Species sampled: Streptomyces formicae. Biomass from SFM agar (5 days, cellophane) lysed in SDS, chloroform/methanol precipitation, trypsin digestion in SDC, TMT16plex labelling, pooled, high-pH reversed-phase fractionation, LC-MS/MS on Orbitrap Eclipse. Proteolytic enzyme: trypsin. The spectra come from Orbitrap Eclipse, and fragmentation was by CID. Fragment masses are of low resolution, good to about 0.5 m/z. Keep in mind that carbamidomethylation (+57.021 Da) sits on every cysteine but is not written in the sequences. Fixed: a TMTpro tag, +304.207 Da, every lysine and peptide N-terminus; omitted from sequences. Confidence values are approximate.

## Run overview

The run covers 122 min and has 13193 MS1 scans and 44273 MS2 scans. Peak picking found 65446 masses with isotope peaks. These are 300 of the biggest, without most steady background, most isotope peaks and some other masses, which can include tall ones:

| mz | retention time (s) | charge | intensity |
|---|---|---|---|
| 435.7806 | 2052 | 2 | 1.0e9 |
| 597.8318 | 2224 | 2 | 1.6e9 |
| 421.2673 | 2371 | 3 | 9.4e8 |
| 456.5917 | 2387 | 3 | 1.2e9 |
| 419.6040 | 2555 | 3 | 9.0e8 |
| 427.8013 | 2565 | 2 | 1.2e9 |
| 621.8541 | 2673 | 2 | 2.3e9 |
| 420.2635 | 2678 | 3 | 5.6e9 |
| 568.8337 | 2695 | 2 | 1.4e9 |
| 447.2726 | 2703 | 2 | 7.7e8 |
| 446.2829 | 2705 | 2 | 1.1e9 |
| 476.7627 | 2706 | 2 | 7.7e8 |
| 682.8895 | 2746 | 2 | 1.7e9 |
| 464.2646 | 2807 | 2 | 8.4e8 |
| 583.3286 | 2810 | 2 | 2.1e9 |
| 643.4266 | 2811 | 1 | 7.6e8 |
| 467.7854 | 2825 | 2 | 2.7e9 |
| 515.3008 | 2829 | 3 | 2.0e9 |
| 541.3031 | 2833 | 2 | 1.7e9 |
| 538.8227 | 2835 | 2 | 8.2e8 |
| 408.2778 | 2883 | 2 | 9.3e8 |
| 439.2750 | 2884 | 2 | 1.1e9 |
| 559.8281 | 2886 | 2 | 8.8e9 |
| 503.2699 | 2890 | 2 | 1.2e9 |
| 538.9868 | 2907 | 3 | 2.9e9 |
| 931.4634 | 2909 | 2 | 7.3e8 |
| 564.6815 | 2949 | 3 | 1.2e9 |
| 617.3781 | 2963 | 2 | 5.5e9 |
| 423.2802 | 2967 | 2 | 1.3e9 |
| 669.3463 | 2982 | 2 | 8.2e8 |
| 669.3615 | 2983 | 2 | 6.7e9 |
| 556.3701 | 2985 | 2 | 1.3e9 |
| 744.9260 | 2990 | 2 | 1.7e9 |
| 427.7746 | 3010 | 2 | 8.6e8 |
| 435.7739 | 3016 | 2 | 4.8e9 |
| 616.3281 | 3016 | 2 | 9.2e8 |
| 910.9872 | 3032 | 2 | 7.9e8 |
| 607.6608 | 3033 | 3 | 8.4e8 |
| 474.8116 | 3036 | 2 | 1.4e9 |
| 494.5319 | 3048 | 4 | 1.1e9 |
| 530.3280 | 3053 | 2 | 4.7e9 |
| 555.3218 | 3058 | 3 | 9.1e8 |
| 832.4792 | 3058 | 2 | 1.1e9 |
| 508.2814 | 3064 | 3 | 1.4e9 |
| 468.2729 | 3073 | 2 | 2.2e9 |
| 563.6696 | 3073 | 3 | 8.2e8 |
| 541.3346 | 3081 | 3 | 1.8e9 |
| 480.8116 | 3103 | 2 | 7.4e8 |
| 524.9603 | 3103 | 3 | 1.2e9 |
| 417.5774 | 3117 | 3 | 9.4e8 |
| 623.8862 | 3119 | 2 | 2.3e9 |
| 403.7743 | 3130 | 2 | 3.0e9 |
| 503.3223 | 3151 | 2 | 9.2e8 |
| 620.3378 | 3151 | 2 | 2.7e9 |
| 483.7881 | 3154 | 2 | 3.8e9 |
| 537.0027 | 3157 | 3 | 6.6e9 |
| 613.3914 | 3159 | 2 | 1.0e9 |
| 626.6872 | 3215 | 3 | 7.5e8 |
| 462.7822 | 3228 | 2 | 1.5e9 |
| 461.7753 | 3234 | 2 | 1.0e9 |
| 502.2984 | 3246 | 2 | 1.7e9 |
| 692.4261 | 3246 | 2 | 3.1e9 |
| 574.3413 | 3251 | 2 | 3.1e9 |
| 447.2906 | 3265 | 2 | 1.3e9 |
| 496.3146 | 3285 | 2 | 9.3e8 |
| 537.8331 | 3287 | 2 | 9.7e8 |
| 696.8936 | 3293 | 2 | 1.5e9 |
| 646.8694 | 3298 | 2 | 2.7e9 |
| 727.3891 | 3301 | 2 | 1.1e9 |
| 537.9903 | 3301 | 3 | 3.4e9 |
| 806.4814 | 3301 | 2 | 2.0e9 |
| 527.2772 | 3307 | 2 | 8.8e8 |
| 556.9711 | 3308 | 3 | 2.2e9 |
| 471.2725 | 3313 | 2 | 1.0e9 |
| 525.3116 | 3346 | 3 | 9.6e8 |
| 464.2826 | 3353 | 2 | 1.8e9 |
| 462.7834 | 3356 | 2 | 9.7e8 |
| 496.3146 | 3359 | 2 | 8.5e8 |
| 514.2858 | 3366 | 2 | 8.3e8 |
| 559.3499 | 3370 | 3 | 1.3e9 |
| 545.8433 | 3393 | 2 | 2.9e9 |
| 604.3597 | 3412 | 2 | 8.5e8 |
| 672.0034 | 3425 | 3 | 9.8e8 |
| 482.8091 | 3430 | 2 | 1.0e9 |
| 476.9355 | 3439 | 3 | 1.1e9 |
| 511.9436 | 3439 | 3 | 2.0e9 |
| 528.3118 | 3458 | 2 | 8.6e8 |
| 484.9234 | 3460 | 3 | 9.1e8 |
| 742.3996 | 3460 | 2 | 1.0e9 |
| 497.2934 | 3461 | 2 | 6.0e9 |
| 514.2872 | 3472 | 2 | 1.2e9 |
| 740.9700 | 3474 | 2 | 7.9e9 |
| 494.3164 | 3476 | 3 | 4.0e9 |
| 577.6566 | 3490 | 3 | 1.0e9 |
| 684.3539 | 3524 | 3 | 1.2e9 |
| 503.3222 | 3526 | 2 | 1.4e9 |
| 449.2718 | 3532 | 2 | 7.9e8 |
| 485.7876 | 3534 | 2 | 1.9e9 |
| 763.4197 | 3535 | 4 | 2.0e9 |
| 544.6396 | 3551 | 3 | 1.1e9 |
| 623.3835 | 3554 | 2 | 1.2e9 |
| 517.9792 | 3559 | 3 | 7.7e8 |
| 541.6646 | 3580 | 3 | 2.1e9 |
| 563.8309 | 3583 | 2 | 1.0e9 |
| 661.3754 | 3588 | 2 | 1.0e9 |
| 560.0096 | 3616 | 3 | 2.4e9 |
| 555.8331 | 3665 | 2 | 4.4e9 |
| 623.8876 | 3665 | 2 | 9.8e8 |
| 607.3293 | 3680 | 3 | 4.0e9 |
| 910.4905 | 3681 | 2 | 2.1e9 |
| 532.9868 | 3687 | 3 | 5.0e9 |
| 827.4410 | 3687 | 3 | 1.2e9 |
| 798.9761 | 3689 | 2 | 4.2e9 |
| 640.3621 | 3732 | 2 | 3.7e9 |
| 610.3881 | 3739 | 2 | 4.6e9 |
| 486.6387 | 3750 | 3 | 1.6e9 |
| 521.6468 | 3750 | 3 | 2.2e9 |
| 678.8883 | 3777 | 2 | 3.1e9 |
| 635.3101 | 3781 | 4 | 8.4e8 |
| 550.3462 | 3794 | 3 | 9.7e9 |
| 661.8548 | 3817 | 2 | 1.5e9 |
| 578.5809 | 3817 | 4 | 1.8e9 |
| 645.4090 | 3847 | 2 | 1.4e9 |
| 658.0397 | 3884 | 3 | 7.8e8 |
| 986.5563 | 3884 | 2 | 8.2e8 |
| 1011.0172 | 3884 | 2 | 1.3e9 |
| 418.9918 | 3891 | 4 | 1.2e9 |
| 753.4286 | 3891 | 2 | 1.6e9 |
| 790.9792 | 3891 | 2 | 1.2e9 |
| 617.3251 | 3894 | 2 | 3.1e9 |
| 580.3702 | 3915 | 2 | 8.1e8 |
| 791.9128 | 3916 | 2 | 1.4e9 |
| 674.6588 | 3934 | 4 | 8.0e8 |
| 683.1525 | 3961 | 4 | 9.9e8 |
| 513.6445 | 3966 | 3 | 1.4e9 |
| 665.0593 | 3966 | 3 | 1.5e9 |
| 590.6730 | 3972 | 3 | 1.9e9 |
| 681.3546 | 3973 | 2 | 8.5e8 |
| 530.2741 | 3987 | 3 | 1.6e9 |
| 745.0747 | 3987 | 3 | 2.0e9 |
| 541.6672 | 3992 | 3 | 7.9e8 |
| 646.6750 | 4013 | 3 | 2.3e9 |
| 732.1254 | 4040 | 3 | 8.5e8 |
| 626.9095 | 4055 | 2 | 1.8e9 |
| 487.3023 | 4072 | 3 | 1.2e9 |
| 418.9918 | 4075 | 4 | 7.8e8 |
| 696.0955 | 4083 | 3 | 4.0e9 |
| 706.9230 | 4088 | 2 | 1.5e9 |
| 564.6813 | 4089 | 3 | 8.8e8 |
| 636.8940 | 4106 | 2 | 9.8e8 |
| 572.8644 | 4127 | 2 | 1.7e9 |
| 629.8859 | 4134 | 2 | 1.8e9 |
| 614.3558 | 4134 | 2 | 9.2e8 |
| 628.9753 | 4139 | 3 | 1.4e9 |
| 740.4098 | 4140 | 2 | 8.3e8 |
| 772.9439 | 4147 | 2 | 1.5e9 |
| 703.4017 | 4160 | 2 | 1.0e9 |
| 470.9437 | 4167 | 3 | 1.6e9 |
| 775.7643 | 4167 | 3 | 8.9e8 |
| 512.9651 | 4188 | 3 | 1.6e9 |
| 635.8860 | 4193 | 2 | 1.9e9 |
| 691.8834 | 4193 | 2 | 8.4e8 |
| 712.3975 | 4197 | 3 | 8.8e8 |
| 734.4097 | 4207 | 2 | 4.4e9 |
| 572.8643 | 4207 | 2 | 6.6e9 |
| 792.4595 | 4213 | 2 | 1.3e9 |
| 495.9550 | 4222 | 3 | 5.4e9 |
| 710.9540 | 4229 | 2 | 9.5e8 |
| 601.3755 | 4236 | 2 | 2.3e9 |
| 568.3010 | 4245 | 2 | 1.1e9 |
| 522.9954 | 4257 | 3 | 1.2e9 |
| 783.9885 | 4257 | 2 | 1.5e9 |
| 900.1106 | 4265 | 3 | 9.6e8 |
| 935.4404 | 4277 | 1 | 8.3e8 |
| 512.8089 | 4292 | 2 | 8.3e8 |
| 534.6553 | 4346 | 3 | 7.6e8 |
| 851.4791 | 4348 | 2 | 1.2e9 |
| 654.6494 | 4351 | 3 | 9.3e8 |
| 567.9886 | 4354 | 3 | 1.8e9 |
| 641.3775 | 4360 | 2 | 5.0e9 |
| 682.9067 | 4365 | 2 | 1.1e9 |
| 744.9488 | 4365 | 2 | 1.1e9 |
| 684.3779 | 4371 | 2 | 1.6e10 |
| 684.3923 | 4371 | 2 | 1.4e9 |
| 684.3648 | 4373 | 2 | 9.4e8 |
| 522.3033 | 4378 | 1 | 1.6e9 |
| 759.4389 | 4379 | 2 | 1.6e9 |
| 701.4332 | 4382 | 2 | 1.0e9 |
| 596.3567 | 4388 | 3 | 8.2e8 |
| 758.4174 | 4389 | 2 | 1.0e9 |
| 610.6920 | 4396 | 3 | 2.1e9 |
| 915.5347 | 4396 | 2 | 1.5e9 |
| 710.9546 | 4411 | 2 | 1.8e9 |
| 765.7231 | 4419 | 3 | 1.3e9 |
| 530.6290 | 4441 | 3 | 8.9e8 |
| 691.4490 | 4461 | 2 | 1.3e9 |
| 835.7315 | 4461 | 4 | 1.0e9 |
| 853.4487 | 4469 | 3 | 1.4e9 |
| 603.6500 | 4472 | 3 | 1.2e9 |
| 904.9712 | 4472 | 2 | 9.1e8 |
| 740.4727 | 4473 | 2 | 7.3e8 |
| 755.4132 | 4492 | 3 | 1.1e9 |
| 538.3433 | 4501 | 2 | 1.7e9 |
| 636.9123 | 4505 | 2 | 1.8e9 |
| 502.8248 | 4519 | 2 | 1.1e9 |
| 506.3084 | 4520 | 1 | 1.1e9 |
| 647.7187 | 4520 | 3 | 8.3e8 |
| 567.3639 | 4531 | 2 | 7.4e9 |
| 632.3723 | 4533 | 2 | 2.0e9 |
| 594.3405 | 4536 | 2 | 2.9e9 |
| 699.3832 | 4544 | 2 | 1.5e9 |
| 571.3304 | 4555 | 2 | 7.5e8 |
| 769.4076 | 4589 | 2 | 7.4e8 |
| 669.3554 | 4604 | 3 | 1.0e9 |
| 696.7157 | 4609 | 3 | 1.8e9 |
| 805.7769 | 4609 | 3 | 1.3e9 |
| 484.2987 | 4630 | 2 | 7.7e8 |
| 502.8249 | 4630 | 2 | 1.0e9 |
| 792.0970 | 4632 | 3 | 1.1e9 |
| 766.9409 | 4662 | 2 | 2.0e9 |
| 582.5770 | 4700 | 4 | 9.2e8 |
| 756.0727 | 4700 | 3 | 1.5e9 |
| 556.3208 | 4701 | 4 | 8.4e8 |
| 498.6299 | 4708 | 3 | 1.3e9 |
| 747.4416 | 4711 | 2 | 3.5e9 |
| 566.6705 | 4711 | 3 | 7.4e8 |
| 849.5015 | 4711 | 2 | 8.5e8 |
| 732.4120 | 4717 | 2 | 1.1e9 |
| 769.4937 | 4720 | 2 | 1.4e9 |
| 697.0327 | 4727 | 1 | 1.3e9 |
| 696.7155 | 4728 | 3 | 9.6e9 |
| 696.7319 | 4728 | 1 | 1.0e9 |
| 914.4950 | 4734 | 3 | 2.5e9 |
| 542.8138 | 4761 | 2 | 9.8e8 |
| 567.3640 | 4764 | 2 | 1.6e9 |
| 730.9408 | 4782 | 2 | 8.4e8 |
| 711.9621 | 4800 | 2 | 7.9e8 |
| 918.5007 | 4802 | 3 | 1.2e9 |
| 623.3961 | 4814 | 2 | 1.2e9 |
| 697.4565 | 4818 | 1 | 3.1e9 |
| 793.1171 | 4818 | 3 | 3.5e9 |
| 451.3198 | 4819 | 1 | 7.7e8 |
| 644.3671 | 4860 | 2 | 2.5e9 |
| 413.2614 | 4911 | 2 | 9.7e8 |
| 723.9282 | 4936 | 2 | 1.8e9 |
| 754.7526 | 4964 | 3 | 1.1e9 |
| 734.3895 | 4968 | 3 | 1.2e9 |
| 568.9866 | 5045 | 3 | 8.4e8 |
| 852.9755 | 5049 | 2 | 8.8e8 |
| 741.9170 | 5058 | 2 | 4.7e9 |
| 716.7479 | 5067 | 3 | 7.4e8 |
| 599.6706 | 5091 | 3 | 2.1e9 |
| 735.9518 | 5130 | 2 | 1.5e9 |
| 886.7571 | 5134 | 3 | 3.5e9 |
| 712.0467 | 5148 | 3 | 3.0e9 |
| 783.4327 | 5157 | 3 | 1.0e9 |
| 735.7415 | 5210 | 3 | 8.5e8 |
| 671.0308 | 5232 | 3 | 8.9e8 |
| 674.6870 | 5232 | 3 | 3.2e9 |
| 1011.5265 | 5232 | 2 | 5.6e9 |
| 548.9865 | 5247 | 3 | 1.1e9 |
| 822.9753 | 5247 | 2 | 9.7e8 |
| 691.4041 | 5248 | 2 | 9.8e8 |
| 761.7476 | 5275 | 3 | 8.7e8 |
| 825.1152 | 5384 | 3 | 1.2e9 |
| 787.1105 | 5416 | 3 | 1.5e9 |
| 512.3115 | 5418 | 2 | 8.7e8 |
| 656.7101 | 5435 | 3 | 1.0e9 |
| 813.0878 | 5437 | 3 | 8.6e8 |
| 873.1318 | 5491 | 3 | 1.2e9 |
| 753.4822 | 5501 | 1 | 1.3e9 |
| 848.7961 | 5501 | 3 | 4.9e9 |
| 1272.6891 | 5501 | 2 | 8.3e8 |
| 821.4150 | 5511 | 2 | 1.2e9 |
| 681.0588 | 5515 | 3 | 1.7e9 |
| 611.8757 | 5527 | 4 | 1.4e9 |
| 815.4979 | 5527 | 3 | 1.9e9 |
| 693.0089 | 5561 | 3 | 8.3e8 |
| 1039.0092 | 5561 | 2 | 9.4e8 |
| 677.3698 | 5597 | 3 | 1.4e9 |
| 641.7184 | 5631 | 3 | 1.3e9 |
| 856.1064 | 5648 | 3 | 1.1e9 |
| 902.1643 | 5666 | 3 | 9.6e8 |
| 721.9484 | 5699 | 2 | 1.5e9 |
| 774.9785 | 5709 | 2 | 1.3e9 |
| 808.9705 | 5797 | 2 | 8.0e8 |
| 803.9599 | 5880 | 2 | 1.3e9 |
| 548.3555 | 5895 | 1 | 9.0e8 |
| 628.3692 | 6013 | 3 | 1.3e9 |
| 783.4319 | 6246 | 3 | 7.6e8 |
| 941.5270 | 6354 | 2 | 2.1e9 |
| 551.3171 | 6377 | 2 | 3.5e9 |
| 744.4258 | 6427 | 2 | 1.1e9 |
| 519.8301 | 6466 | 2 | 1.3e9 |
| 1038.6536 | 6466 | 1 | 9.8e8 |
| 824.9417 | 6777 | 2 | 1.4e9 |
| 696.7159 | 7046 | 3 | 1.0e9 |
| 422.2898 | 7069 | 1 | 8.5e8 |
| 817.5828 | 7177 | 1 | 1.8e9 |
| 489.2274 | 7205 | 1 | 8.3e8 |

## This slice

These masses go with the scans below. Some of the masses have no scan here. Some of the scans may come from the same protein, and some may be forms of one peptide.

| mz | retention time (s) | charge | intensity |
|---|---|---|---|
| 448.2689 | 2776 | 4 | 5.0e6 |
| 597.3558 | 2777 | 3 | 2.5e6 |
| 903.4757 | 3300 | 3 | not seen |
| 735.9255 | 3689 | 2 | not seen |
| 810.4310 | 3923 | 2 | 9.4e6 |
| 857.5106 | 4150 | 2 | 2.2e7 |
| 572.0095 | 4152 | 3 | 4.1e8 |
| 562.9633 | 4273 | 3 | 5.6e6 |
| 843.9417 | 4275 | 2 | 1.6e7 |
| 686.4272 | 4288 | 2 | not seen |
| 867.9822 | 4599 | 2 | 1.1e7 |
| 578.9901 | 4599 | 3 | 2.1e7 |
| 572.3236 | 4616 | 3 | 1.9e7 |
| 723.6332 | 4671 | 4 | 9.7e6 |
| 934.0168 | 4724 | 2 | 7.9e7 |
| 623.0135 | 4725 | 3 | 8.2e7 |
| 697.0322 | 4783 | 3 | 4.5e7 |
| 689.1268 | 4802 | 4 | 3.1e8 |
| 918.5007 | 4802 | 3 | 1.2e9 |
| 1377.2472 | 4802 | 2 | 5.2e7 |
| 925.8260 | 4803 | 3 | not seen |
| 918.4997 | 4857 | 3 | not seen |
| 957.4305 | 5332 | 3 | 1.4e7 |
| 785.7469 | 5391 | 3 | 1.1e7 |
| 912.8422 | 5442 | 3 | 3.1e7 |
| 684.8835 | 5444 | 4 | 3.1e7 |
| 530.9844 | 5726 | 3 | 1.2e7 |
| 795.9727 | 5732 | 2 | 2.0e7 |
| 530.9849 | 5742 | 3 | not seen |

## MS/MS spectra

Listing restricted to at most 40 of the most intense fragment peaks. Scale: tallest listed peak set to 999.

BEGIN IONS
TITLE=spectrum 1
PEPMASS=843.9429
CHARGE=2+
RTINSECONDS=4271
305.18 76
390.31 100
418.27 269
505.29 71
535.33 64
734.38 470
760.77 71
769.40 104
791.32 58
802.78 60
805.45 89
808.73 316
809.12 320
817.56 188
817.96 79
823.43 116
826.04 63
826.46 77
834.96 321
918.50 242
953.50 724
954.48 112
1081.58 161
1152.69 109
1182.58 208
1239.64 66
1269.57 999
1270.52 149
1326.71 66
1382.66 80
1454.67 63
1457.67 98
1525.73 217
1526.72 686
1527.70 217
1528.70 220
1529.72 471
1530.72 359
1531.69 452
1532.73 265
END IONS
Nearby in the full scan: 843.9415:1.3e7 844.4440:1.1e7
Call: ISGGDAIYASSWR
Reliability: 0.99
Protein: Serine protease (KY5_1625c, A0A291Q580)
Identified fragments:
1269.57,y12
953.50,y8
734.38,b5
834.96,precursor-H2O++
418.27,b1
918.50,b7
1182.58,y11
1081.58,b8
1270.52,y12 iso1
954.48,y8 iso1
1152.69,b9
769.40,y6
390.31,a1
805.45,b6
505.29,b2
1239.64,b10
1326.71,b11
535.33,y4

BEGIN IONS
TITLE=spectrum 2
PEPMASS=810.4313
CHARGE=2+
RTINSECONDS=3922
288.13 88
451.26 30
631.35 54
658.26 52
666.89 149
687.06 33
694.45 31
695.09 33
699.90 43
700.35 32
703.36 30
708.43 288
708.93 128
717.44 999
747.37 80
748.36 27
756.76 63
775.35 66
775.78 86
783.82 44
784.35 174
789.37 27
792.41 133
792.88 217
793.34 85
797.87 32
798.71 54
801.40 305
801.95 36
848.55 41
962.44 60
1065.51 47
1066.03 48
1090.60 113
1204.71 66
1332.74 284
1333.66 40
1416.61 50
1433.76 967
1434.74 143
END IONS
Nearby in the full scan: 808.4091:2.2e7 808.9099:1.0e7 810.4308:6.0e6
Call: ELSLTNGANGATPA
Reliability: 0.99
Protein: ATP-dependent zinc metalloprotease FtsH (ftsH, A0A291QCN8)
Identified fragments:
1433.76,b12
801.40,precursor-H2O++
1332.74,b11
1434.74,b12 iso1
1090.60,b8
288.13,y3
747.37,b4
1204.71,b9
962.44,b6
658.26,y8
1416.61,b12-NH3
848.55,b5
1333.66,b11 iso1
748.36,b4 iso1

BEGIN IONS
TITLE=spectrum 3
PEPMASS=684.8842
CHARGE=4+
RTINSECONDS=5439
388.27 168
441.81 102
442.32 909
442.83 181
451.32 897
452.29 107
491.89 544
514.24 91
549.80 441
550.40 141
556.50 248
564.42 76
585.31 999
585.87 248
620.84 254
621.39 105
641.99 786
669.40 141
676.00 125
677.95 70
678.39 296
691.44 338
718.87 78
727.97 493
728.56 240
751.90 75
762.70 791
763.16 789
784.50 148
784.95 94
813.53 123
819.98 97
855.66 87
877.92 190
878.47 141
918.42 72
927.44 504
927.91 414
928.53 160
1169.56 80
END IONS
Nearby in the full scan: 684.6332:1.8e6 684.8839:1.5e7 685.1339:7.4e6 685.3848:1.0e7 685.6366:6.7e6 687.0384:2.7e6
Call: DYSEEVAALVDEEVKK
Reliability: 0.99
Protein: ATP-dependent zinc metalloprotease FtsH (ftsH, A0A291QCN8)
Identified fragments:
585.31,b8++
442.32,y2++
451.32,y1
641.99,b9++
491.89,y3++
927.44,b14++
727.97,y7++
691.44,b10++
678.39,y6++
620.84,y5++
556.50,y4++
877.92,b13++
784.50,y8++
813.53,b12++
452.29,y1 iso1
819.98,y9++
855.66,y10++
1169.56,b8
718.87,y14+++
918.42,b14-H2O++

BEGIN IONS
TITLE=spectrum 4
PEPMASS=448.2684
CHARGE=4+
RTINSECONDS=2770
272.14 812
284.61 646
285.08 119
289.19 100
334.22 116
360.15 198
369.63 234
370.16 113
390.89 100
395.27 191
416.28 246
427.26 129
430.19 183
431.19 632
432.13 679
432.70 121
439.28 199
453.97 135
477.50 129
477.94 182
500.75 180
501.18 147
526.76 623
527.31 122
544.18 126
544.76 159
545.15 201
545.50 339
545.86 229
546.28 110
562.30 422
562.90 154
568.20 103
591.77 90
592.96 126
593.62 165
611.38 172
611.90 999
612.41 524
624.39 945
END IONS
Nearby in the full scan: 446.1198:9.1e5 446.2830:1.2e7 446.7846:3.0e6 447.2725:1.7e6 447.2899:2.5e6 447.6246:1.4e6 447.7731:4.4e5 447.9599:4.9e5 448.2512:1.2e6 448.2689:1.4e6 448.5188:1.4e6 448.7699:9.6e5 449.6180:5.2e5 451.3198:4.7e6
Call: KVTDAVHAAGGR
Reliability: 0.99
Protein: 2,4-dienoyl-CoA reductase [NADPH] (KY5_1781c, A0A291Q514)
Identified fragments:
611.90,b6++
284.61,y6++
431.19,y5
562.30,b5++
369.63,y8++ or b1++
360.15,y4
477.94,y10++ or b8+++
427.26,y9++
527.31,y11++ or b4++
334.22,y7++
568.20,y6
289.19,y3

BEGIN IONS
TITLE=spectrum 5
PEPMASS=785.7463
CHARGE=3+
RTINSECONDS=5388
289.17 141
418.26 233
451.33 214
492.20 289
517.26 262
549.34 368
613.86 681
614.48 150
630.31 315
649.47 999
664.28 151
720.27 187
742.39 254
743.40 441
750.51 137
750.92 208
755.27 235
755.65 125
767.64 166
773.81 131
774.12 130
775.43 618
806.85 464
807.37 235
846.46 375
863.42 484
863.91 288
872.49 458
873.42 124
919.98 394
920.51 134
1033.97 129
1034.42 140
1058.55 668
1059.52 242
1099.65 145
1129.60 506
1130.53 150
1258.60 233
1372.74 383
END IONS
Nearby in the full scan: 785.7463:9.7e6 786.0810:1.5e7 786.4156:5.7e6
Call: LIEN[Deamidated]AHNEAWEILVENR
Reliability: 0.95
Protein: ATP-dependent zinc metalloprotease FtsH (ftsH, A0A291QCN8)
Identified fragments:
649.47,b9++
613.86,b8++
1058.55,y8
775.43,b4
1129.60,y9
863.42,b12++
806.85,b11++
872.49,y7
743.40,y6
919.98,b13++
1372.74,y11
846.46,b5
549.34,b7++
630.31,y5
492.20,b6++
517.26,y4
742.39,b10++
1059.52,y8 iso1
755.27,y12++
418.26,b1 or y3
1258.60,y10
1130.53,y9 iso1
289.17,y2
1034.42,b15++
873.42,y7 iso1

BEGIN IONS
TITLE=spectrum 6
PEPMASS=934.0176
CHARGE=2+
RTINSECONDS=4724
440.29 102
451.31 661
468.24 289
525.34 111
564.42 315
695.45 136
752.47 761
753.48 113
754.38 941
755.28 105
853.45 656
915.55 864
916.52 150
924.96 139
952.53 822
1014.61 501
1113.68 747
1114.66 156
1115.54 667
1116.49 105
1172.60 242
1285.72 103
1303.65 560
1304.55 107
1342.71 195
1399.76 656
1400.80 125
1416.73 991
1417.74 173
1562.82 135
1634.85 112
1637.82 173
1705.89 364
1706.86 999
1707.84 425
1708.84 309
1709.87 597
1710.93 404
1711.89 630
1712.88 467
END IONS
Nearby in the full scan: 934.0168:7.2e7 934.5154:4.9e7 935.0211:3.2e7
Call: YGGGDVVYGMIK
Reliability: 0.99
Protein: Serine protease (KY5_1625c, A0A291Q580)
Identified fragments:
1416.73,b11
754.38,b5
915.55,y5
952.53,b7
752.47,y4
1113.68,y7
1115.54,b8
451.31,y1
853.45,b6
1399.76,y11
1303.65,b10
1014.61,y6
564.42,y2
468.24,b1
1172.60,b9
1342.71,y10
1417.74,b11 iso1
1114.66,y7 iso1
916.52,y5 iso1
924.96,precursor-H2O++
695.45,y3
1400.80,y11 iso1
753.48,y4 iso1
525.34,b2
1304.55,b10 iso1
755.28,b5 iso1
1116.49,b8 iso1
1285.72,y9
440.29,a1

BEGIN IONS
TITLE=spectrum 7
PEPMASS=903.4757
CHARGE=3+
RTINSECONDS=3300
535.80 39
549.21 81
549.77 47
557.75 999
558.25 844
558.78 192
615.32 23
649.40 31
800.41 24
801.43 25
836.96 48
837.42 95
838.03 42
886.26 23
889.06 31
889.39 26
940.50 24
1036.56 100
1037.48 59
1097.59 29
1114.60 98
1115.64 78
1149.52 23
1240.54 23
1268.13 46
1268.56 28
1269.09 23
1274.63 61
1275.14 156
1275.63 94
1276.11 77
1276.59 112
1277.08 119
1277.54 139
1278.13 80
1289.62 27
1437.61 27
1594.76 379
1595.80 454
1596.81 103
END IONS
Call: SGTVGSQDITSAADPTVGQTVTRR
Reliability: 0.90
Protein: Serine protease (KY5_1625c, A0A291Q580)
Identified fragments:
557.75,y10++
1595.80,b14 iso1
1594.76,b14
1036.56,b8
1114.60,y10
1115.64,y10 iso1
1037.48,b8 iso1
836.96,y16++
649.40,b4
1097.59,y10-NH3
800.41,y7-NH3
1149.52,b9

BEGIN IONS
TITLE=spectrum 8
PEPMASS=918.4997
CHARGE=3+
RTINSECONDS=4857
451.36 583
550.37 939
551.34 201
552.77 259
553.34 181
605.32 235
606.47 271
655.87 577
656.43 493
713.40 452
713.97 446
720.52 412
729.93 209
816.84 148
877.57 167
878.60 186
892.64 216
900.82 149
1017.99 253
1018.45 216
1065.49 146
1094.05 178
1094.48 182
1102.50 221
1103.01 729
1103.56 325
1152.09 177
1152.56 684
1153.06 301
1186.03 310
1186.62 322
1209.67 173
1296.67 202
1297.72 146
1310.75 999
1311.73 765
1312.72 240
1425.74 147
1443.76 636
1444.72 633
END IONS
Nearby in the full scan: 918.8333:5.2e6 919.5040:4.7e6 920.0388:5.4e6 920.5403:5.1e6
Call: TTVLGTTSGSSFPTNDYGIVK
Reliability: 0.99
Protein: Serine protease (KY5_1625c, A0A291Q580)
Identified fragments:
1310.75,y9
550.37,y2
1311.73,y9 iso1
1103.01,b19++
1152.56,b20++
1443.76,b12
1444.72,b12 iso1
451.36,y1
655.87,y9++
713.40,b12-H2O++
720.52,y4
606.47,b3
605.32,b10++
1018.45,y17++
1296.67,b11
551.34,y2 iso1
878.60,b15++
1094.05,b19-H2O++ or b19-NH3++
1209.67,b10
877.57,b6
816.84,y12++
1425.74,b12-H2O
1065.49,b8 or y18-H2O++
1297.72,b11 iso1

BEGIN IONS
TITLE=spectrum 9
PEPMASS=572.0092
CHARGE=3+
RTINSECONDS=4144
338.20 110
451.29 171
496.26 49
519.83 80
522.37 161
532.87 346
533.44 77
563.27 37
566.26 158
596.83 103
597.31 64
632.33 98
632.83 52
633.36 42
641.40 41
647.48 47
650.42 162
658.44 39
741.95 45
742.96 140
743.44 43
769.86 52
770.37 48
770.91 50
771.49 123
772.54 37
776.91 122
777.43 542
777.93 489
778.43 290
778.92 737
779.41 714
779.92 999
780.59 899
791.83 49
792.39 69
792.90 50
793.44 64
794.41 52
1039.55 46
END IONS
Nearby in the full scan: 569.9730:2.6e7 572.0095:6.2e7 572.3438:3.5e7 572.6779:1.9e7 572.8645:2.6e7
Call: VRDLFEQAK
Reliability: 0.99
Protein: ATP-dependent zinc metalloprotease FtsH (ftsH, A0A291QCN8)
Identified fragments:
779.41,y4
532.87,b6++
451.29,y1
650.42,y3
522.37,y2
566.26,precursor-H2O+++
771.49,b4-NH3
338.20,b3++
596.83,b7++
632.33,b8++ or y3-H2O
1039.55,y6
658.44,b3-NH3
772.54,b4-NH3 iso1

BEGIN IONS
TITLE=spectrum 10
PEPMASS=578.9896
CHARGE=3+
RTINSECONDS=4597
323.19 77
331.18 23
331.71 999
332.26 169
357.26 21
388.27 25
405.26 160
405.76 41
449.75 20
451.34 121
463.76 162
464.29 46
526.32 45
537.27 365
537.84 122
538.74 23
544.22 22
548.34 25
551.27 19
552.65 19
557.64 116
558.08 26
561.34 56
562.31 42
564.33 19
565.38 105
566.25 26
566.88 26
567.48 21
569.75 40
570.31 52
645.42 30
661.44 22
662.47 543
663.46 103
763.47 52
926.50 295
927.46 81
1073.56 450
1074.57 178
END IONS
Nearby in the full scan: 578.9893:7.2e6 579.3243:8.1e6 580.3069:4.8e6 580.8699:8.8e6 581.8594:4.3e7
Call: TLEDYFPNK
Reliability: 0.99
Protein: Small ribosomal subunit protein uS9 (rpsI, A0A291QEA9)
Identified fragments:
331.71,y3++
662.47,y3
1073.56,b6
537.27,b6++
926.50,b5
1074.57,b6 iso1
463.76,b5++
405.26,y4++
451.34,y1
565.38,y2
663.46,y3 iso1
927.46,b5 iso1
763.47,b4
645.42,y3-NH3
566.25,y2 iso1
548.34,y2-NH3
544.22,y6++

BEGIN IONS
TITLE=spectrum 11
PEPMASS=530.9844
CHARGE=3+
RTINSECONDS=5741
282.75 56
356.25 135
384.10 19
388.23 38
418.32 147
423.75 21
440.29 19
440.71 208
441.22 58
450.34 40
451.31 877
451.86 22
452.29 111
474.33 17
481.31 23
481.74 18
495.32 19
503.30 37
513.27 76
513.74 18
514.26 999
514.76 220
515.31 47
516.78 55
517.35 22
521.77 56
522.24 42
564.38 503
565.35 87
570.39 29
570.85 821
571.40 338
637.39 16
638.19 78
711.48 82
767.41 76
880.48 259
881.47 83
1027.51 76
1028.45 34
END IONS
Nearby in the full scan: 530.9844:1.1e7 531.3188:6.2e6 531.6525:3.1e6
Call: AFDELFLK
Reliability: 0.98
Protein: Putative lipoprotein (KY5_0951, A0A291Q2M2)
Identified fragments:
514.26,b6++
451.31,y1
570.85,b7++
564.38,y2
880.48,b5
440.71,b5++
356.25,y3++
565.35,y2 iso1
881.47,b5 iso1
711.48,y3
638.19,b3
767.41,b4
1027.51,b6
282.75,y2++
1028.45,b6 iso1
495.32,a2

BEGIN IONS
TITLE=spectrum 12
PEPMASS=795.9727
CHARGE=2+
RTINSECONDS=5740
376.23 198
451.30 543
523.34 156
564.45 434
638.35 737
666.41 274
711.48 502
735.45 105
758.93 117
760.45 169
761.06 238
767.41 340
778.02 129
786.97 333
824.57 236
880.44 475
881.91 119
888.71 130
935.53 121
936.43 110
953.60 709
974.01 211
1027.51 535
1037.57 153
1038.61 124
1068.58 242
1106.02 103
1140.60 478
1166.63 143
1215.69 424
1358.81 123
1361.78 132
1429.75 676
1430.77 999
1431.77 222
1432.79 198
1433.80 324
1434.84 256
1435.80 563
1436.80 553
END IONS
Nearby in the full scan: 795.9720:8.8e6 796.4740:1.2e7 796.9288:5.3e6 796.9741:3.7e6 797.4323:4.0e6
The same neutral mass as scan 11, at another charge and at about the same time. Shared peaks include scan 11's b3, b4, b5, b6, y1, y2 and y3.
Call: AFDELFLK
Reliability: 0.99
Protein: Putative lipoprotein (KY5_0951, A0A291Q2M2)
Identified fragments:
638.35,b3
953.60,y5
451.30,y1
1027.51,b6
711.48,y3
1140.60,b7
880.44,b5
564.45,y2
1215.69,y7
767.41,b4
786.97,precursor-H2O++
1068.58,y6
824.57,y4
376.23,b1
523.34,b2
935.53,y5-H2O

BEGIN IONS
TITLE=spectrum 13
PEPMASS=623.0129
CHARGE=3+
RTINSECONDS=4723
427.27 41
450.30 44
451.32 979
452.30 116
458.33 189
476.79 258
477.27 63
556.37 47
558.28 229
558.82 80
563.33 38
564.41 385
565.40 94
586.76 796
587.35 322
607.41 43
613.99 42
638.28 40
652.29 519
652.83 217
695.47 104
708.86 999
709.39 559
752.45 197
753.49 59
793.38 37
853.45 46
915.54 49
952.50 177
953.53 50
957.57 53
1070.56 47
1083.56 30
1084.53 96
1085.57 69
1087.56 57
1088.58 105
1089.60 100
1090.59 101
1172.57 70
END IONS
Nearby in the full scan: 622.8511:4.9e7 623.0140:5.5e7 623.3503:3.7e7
The same neutral mass as scan 6, at another charge and at about the same time. Recurring here: scan 6's b6, b7, b9, y1, y2, y3, y4 and y5.
Call: YGGGDVVYGMIK
Reliability: 0.99
Protein: Serine protease (KY5_1625c, A0A291Q580)
Identified fragments:
708.86,b11++
451.32,y1
586.76,b9++
652.29,b10++
564.41,y2
476.79,b7++
558.28,b8++
752.45,y4
458.33,y5++
952.50,b7
452.30,y1 iso1
695.47,y3
565.40,y2 iso1
1172.57,b9
753.49,y4 iso1
953.53,b7 iso1
915.54,y5
853.45,b6
427.27,b6++

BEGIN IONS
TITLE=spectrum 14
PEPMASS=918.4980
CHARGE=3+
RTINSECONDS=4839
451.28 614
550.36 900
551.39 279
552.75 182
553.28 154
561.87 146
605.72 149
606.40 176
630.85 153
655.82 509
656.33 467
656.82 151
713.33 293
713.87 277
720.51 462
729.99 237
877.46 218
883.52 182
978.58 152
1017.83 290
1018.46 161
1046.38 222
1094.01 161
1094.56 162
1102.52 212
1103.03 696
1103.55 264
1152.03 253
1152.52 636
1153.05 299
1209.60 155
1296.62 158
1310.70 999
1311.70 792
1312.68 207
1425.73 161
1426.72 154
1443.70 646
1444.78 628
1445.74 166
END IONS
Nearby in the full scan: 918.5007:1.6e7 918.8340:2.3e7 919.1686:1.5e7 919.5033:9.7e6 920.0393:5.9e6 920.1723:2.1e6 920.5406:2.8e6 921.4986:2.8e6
Same precursor as scan 8 and at about the same time. Shared peaks include that scan's b19++, b20++, y1, y2, y4, y9, y9++ and y17++.
Call: TTVLGTTSGSSFPTNDYGIVK
Reliability: 0.99
Protein: Serine protease (KY5_1625c, A0A291Q580)
Identified fragments:
1310.70,y9
550.36,y2
1311.70,y9 iso1
1103.03,b19++
1443.70,b12
1152.52,b20++
1444.78,b12 iso1
451.28,y1
655.82,y9++
720.51,y4
713.33,b12-H2O++
551.39,y2 iso1
1046.38,b18++
877.46,b6
883.52,y5
606.40,b3
1094.56,y7-H2O or a9
1425.73,b12-H2O
1018.46,y17++
1094.01,b19-H2O++ or b19-NH3++
1296.62,b11
1209.60,b10
1426.72,b12-H2O iso1
978.58,b7
605.72,b10++
561.87,b9++

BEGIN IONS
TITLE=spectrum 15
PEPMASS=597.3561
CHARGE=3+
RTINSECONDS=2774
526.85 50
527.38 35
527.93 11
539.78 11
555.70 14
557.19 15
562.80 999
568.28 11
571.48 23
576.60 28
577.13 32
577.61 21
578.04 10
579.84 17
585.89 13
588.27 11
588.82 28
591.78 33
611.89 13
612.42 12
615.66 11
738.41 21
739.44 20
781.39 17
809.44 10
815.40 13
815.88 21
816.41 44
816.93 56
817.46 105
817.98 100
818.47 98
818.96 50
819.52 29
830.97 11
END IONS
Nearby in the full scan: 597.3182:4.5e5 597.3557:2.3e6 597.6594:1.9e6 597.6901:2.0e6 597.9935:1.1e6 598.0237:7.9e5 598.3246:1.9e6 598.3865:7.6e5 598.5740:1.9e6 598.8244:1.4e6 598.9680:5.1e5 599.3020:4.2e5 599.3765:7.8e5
Call: KVTDAVHAAGGR
Reliability: 0.90
Protein: 2,4-dienoyl-CoA reductase [NADPH] (KY5_1781c, A0A291Q514)
Identified fragments:
562.80,b5++
738.41,y8

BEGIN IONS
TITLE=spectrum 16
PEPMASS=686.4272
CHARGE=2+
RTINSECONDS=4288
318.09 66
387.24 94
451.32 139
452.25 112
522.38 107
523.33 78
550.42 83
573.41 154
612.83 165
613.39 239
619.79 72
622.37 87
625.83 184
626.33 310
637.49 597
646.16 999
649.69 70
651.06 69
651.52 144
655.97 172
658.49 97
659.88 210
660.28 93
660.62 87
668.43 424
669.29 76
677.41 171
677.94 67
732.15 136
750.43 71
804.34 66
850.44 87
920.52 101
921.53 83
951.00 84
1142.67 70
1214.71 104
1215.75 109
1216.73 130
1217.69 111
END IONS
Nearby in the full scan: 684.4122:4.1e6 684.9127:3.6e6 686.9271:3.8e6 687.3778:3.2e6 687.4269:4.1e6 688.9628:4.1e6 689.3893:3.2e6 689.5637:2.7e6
Call: FAVEVAK
Reliability: 0.90
Protein: 2,4-dienoyl-CoA reductase [NADPH] (KY5_1781c, A0A291Q514)
Identified fragments:
677.41,precursor-H2O++
451.32,y1
452.25,b1
522.38,y2
920.52,y6
850.44,b5
622.37,b3
921.53,b6
523.33,b2
750.43,y4

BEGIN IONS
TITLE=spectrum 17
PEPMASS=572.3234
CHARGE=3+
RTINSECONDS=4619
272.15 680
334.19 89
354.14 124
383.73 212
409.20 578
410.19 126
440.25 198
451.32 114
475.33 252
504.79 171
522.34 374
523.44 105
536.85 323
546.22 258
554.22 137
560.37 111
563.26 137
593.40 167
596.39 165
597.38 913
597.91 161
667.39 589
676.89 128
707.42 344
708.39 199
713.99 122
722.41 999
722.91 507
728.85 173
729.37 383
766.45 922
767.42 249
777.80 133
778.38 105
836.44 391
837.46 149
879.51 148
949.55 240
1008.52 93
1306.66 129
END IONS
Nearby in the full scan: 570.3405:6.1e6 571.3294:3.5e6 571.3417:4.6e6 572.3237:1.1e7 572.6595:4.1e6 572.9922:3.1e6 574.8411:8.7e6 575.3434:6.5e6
Call: AGYAVLENALHPR
Reliability: 0.99
Protein: Uncharacterized protein (KY5_0716, A0A291Q2N8)
Identified fragments:
722.41,b11++
766.45,b5
597.38,b9++
272.15,y2
667.39,b4
409.20,y3
836.44,y7
522.34,y4
707.42,y6
475.33,y8++
767.42,b5 iso1
949.55,y8
383.73,b5++
708.39,y6 iso1
440.25,b6++
504.79,b7++
593.40,y5
596.39,b3
837.46,y7 iso1
879.51,b6
1306.66,b10
410.19,y3 iso1
354.14,y6++
560.37,y10++
523.44,y4 iso1
1008.52,b7
334.19,b4++

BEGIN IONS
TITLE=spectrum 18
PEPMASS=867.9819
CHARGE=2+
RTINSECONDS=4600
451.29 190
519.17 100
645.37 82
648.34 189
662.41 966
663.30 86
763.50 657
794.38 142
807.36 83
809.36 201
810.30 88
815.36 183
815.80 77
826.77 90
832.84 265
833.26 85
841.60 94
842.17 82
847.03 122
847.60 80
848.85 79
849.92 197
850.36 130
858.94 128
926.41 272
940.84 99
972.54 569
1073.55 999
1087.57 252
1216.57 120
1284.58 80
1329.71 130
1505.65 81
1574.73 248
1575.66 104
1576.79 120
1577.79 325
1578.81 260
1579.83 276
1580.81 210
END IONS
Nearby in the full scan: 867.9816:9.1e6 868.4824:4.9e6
The same neutral mass as scan 10, in a different charge state and at about the same time. Shared peaks include that scan's b4, b5, b6, y1 and y3.
Call: TLEDYFPNK
Reliability: 0.99
Protein: Small ribosomal subunit protein uS9 (rpsI, A0A291QEA9)
Identified fragments:
1073.55,b6
662.41,y3
763.50,b4
972.54,y5
926.41,b5
1087.57,y6
809.36,y4
451.29,y1
648.34,b3
1329.71,y8
858.94,precursor-H2O++
1216.57,y7
810.30,y4 iso1
663.30,y3 iso1
645.37,y3-NH3
1284.58,b8

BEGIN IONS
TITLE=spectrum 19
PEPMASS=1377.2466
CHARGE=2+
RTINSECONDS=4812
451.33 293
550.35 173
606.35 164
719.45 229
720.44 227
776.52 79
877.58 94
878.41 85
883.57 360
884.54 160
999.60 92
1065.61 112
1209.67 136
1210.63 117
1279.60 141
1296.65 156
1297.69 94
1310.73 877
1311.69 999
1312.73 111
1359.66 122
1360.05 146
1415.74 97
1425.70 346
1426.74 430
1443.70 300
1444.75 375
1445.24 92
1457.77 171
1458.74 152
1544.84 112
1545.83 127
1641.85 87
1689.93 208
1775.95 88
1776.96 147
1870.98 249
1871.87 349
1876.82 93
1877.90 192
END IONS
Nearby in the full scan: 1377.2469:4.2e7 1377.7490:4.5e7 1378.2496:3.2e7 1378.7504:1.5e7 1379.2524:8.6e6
The same neutral mass as scan 8, in a different charge state. The peaks in common include scan 8's b6, b10, b11, b12, y1, y2, y4 and y9.
Call: TTVLGTTSGSSFPTNDYGIVK
Reliability: 0.99
Protein: Serine protease (KY5_1625c, A0A291Q580)
Identified fragments:
1310.73,y9
883.57,y5
1871.87,b16 iso1
1425.70,b12-H2O
1443.70,b12
451.33,y1
1870.98,b16
719.45,b4
720.44,y4
550.35,y2
1457.77,y10
606.35,b3
884.54,y5 iso1
1296.65,b11
1458.74,y10 iso1
1209.67,b10
1545.83,y11 iso1
1210.63,b10 iso1
1544.84,y11
1065.61,b8
1415.74,a12
877.58,b6
1297.69,b11 iso1
1876.82,y15
1775.95,y14
1641.85,b14
776.52,b5

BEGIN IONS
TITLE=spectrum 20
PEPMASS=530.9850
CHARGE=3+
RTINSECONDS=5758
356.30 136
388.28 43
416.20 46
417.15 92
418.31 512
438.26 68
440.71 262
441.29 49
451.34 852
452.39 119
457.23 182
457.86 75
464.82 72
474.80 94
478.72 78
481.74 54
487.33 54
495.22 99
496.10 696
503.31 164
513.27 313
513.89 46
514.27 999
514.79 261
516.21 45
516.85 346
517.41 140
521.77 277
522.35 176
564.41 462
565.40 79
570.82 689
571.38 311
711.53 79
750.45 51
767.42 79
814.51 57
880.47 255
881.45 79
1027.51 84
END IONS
The same precursor as scan 11 and at about the same time. The peaks in common include that scan's b5++, b6, b6++, b7++, y1, y2, y3 and y3++.
Call: AFDELFLK
Reliability: 0.98
Protein: Putative lipoprotein (KY5_0951, A0A291Q2M2)
Identified fragments:
514.27,b6++
451.34,y1
570.82,b7++
564.41,y2
440.71,b5++
880.47,b5
356.30,y3++
452.39,y1 iso1
495.22,a2
1027.51,b6
881.45,b5 iso1
565.40,y2 iso1
767.42,b4
711.53,y3

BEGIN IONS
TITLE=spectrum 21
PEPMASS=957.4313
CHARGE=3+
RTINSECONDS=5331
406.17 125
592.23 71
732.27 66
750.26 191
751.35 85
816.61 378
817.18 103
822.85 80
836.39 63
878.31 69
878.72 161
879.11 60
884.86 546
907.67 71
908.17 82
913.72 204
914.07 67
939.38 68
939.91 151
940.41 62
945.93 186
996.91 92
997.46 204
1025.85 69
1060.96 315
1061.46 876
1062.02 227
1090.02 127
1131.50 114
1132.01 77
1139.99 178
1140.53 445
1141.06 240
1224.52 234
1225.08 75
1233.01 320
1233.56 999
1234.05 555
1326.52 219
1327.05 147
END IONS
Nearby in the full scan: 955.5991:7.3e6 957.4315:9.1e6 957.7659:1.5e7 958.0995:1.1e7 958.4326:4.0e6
Call: NGSTYYFLTAGHCTDGAGTWWSN
Reliability: 0.90
Protein: Serine protease (KY5_1625c, A0A291Q580)
Identified fragments:
1061.46,b17++
1233.01,b20++
1224.52,b20-NH3++ or b20-H2O++
1326.52,b21++
750.26,y6
1139.99,b19++
939.91,b14++
406.17,y3
1131.50,b19-NH3++ or b19-H2O++
996.91,b15++
751.35,y6 iso1
592.23,y4
878.31,y8
1025.85,b16++
732.27,y6-H2O

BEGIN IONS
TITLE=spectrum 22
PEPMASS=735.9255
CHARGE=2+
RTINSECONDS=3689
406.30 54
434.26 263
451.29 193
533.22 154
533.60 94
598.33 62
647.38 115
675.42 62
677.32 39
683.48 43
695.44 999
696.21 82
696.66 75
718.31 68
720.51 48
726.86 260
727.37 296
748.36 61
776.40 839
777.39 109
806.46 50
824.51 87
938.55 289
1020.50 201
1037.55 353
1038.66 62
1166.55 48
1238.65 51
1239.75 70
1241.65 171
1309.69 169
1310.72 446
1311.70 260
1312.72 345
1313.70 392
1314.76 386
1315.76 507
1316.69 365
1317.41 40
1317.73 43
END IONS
Call: EVNEPFK
Reliability: 0.99
Protein: Small ribosomal subunit protein uS9 (rpsI, A0A291QEA9)
Identified fragments:
695.44,y3
776.40,b4
1037.55,y6
938.55,y5
434.26,b1
726.86,precursor-H2O++
1020.50,b6
451.29,y1
533.22,b2
647.38,b3
777.39,b4 iso1
824.51,y4
1038.66,y6 iso1
598.33,y2
748.36,a4
406.30,a1
806.46,y4-H2O

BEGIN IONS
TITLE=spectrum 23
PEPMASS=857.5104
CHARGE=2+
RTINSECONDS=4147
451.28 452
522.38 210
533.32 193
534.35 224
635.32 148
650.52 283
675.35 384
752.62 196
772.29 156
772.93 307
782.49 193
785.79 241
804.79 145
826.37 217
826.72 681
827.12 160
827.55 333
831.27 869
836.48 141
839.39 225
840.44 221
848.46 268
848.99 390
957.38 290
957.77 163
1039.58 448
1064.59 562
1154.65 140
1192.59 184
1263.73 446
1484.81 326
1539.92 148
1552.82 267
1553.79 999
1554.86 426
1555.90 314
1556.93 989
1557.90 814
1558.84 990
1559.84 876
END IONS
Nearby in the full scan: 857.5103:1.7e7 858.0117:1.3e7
Same neutral mass as scan 9, at another charge and at about the same time. Shared peaks include scan 9's y1, y2, y3 and y6.
Call: VRDLFEQAK
Reliability: 0.98
Protein: ATP-dependent zinc metalloprotease FtsH (ftsH, A0A291QCN8)
Identified fragments:
1064.59,b6
451.28,y1
1039.58,y6
1263.73,b8
675.35,b3
650.52,y3
848.46,precursor-H2O++
522.38,y2
1192.59,b7
1154.65,y7

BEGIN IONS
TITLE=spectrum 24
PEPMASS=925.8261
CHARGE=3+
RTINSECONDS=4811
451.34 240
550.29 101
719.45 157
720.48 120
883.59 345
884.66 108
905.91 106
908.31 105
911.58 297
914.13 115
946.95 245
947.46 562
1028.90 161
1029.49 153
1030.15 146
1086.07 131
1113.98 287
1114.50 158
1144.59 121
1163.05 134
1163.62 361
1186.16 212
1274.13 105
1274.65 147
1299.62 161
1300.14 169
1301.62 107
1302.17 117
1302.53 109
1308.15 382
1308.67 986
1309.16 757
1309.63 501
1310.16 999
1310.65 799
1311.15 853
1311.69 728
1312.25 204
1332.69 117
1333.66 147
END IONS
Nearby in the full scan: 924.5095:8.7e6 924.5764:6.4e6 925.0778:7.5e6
Call: TTVLGTTSGSSFPTNDYGIVK with a sodium ion in place of a proton (+21.982 Da) (unlocalised)
Reliability: 0.40
Protein: Serine protease (KY5_1625c, A0A291Q580), if the peptide is right
Identified fragments:
947.46,b16++
883.59,y5
1113.98,b19++
451.34,y1
719.45,b4
1029.49,y17++
1163.05,b20++
1332.69,y9
884.66,y5 iso1
550.29,y2

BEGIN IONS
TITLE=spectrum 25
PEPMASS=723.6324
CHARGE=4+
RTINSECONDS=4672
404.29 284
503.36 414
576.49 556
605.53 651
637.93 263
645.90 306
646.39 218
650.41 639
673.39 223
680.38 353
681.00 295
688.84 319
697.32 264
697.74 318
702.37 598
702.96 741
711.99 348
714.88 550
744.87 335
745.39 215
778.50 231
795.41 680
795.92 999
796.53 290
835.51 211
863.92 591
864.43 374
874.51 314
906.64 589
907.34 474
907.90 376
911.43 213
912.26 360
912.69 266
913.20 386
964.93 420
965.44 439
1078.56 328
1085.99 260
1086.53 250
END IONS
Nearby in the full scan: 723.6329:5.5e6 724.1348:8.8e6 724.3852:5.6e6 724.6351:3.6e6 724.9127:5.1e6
Call: VVFAGGQDSHGELPYRPAAFLAER
Reliability: 0.99
Protein: Abhydrolase, alpha/beta hydrolase fold (KY5_0113c, A0A291Q0E8)
Identified fragments:
795.92,y14++
605.53,y16+++
650.41,b3
702.37,y12++
863.92,y15++
906.64,b23+++
576.49,y15+++
907.34,y16++
965.44,y17++
503.36,b2
680.38,b11++
744.87,b12++
1078.56,b8
874.51,y8
404.29,b1
1085.99,y20++
778.50,b5
673.39,b16+++
835.51,b6

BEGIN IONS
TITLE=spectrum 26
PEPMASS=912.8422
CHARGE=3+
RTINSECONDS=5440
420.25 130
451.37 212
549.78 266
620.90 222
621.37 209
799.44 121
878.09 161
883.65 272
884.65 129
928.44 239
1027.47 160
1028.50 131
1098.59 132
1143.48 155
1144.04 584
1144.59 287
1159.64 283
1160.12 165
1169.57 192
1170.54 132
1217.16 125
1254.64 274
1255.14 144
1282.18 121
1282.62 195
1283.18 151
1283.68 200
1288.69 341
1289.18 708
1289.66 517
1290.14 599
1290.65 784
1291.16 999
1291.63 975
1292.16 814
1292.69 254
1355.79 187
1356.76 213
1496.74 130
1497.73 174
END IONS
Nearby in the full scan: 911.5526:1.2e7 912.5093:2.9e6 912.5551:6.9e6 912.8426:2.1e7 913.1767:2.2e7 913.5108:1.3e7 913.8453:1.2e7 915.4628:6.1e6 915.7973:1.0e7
Same neutral mass as scan 3, in a different charge state and at about the same time. Shared peaks include scan 3's b8, b13++, y1 and y5++.
Call: DYSEEVAALVDEEVKK
Reliability: 0.99
Protein: ATP-dependent zinc metalloprotease FtsH (ftsH, A0A291QCN8)
Identified fragments:
1144.04,b15++
1159.64,y15++
883.65,y2
549.78,b7++
928.44,b5
620.90,y5++
451.37,y1
1282.62,b9
1169.57,b8
1355.79,y6
878.09,b13++
1027.47,b6
1170.54,b8 iso1
1098.59,b7
1028.50,b6 iso1
420.25,b1
1496.74,b11
884.65,y2 iso1
799.44,b4

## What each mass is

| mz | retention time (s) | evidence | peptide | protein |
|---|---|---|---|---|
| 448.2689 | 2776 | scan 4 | KVTDAVHAAGGR | 2,4-dienoyl-CoA reductase [NADPH] (A0A291Q514) |
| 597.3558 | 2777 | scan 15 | KVTDAVHAAGGR | 2,4-dienoyl-CoA reductase [NADPH] (A0A291Q514) |
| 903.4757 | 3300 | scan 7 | SGTVGSQDITSAADPTVGQTVTRR | Serine protease (A0A291Q580) |
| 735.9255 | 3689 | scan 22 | EVNEPFK | rpsI |
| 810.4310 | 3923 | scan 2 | ELSLTNGANGATPA | ftsH |
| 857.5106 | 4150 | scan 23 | VRDLFEQAK | ftsH |
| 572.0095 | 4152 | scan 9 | VRDLFEQAK | ftsH |
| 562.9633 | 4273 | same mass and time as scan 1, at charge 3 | ISGGDAIYASSWR | Serine protease (A0A291Q580) |
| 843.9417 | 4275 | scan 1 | ISGGDAIYASSWR | Serine protease (A0A291Q580) |
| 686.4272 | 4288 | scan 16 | FAVEVAK | 2,4-dienoyl-CoA reductase [NADPH] (A0A291Q514) |
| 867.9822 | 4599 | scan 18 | TLEDYFPNK | rpsI |
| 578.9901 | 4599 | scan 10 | TLEDYFPNK | rpsI |
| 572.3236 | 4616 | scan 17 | AGYAVLENALHPR | Uncharacterized protein (A0A291Q2N8) |
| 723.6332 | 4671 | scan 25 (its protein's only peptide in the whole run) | VVFAGGQDSHGELPYRPAAFLAER | Abhydrolase, alpha/beta hydrolase fold (A0A291Q0E8) (rests on one peptide) |
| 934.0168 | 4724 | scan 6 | YGGGDVVYGMIK | Serine protease (A0A291Q580) |
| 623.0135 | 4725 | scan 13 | YGGGDVVYGMIK | Serine protease (A0A291Q580) |
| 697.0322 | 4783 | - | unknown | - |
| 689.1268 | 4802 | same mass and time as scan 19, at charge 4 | TTVLGTTSGSSFPTNDYGIVK | Serine protease (A0A291Q580) |
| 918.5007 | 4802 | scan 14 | TTVLGTTSGSSFPTNDYGIVK | Serine protease (A0A291Q580) |
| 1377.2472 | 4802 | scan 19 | TTVLGTTSGSSFPTNDYGIVK | Serine protease (A0A291Q580) |
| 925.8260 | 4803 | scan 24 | TTVLGTTSGSSFPTNDYGIVK, carrying a sodium ion in place of a proton (+21.982 Da) at an undetermined site (only a guess) | Serine protease (A0A291Q580), if the peptide is right |
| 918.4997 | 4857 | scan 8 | TTVLGTTSGSSFPTNDYGIVK | Serine protease (A0A291Q580) |
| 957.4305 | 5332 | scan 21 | NGSTYYFLTAGHCTDGAGTWWSN | Serine protease (A0A291Q580) |
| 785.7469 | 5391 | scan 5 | LIEN[Deamidated]AHNEAWEILVENR | ftsH |
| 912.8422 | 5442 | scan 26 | DYSEEVAALVDEEVKK | ftsH |
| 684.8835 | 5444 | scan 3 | DYSEEVAALVDEEVKK | ftsH |
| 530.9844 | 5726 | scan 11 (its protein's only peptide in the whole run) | AFDELFLK | Putative lipoprotein (A0A291Q2M2) (rests on one peptide) |
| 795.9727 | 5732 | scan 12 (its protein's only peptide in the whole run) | AFDELFLK | Putative lipoprotein (A0A291Q2M2) (rests on one peptide) |
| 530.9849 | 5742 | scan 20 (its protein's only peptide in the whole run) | AFDELFLK | Putative lipoprotein (A0A291Q2M2) (rests on one peptide) |

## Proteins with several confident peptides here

- Scans 1, 6, 7, 8, 13, 14, 19 and 21: 5 peptides of Serine protease (KY5_1625c, A0A291Q580). These scans cover residues 116-128, 137-159, 163-183, 192-215 and 235-246 of its 300 residues. Scan 24 may belong here too.
- Scans 2, 3, 5, 9, 23 and 26: 4 peptides of ATP-dependent zinc metalloprotease FtsH (ftsH, A0A291QCN8). These scans cover residues 241-249, 542-574 and 630-643 of its 663 residues.
- Scans 4, 15 and 16: 2 peptides of 2,4-dienoyl-CoA reductase [NADPH] (KY5_1781c, A0A291Q514). These scans cover residues 83-94 and 206-212 of its 353 residues.
- Scans 10, 18 and 22: 2 peptides of Small ribosomal subunit protein uS9 (rpsI, A0A291QEA9). These scans cover residues 76-84 and 89-95 of its 173 residues.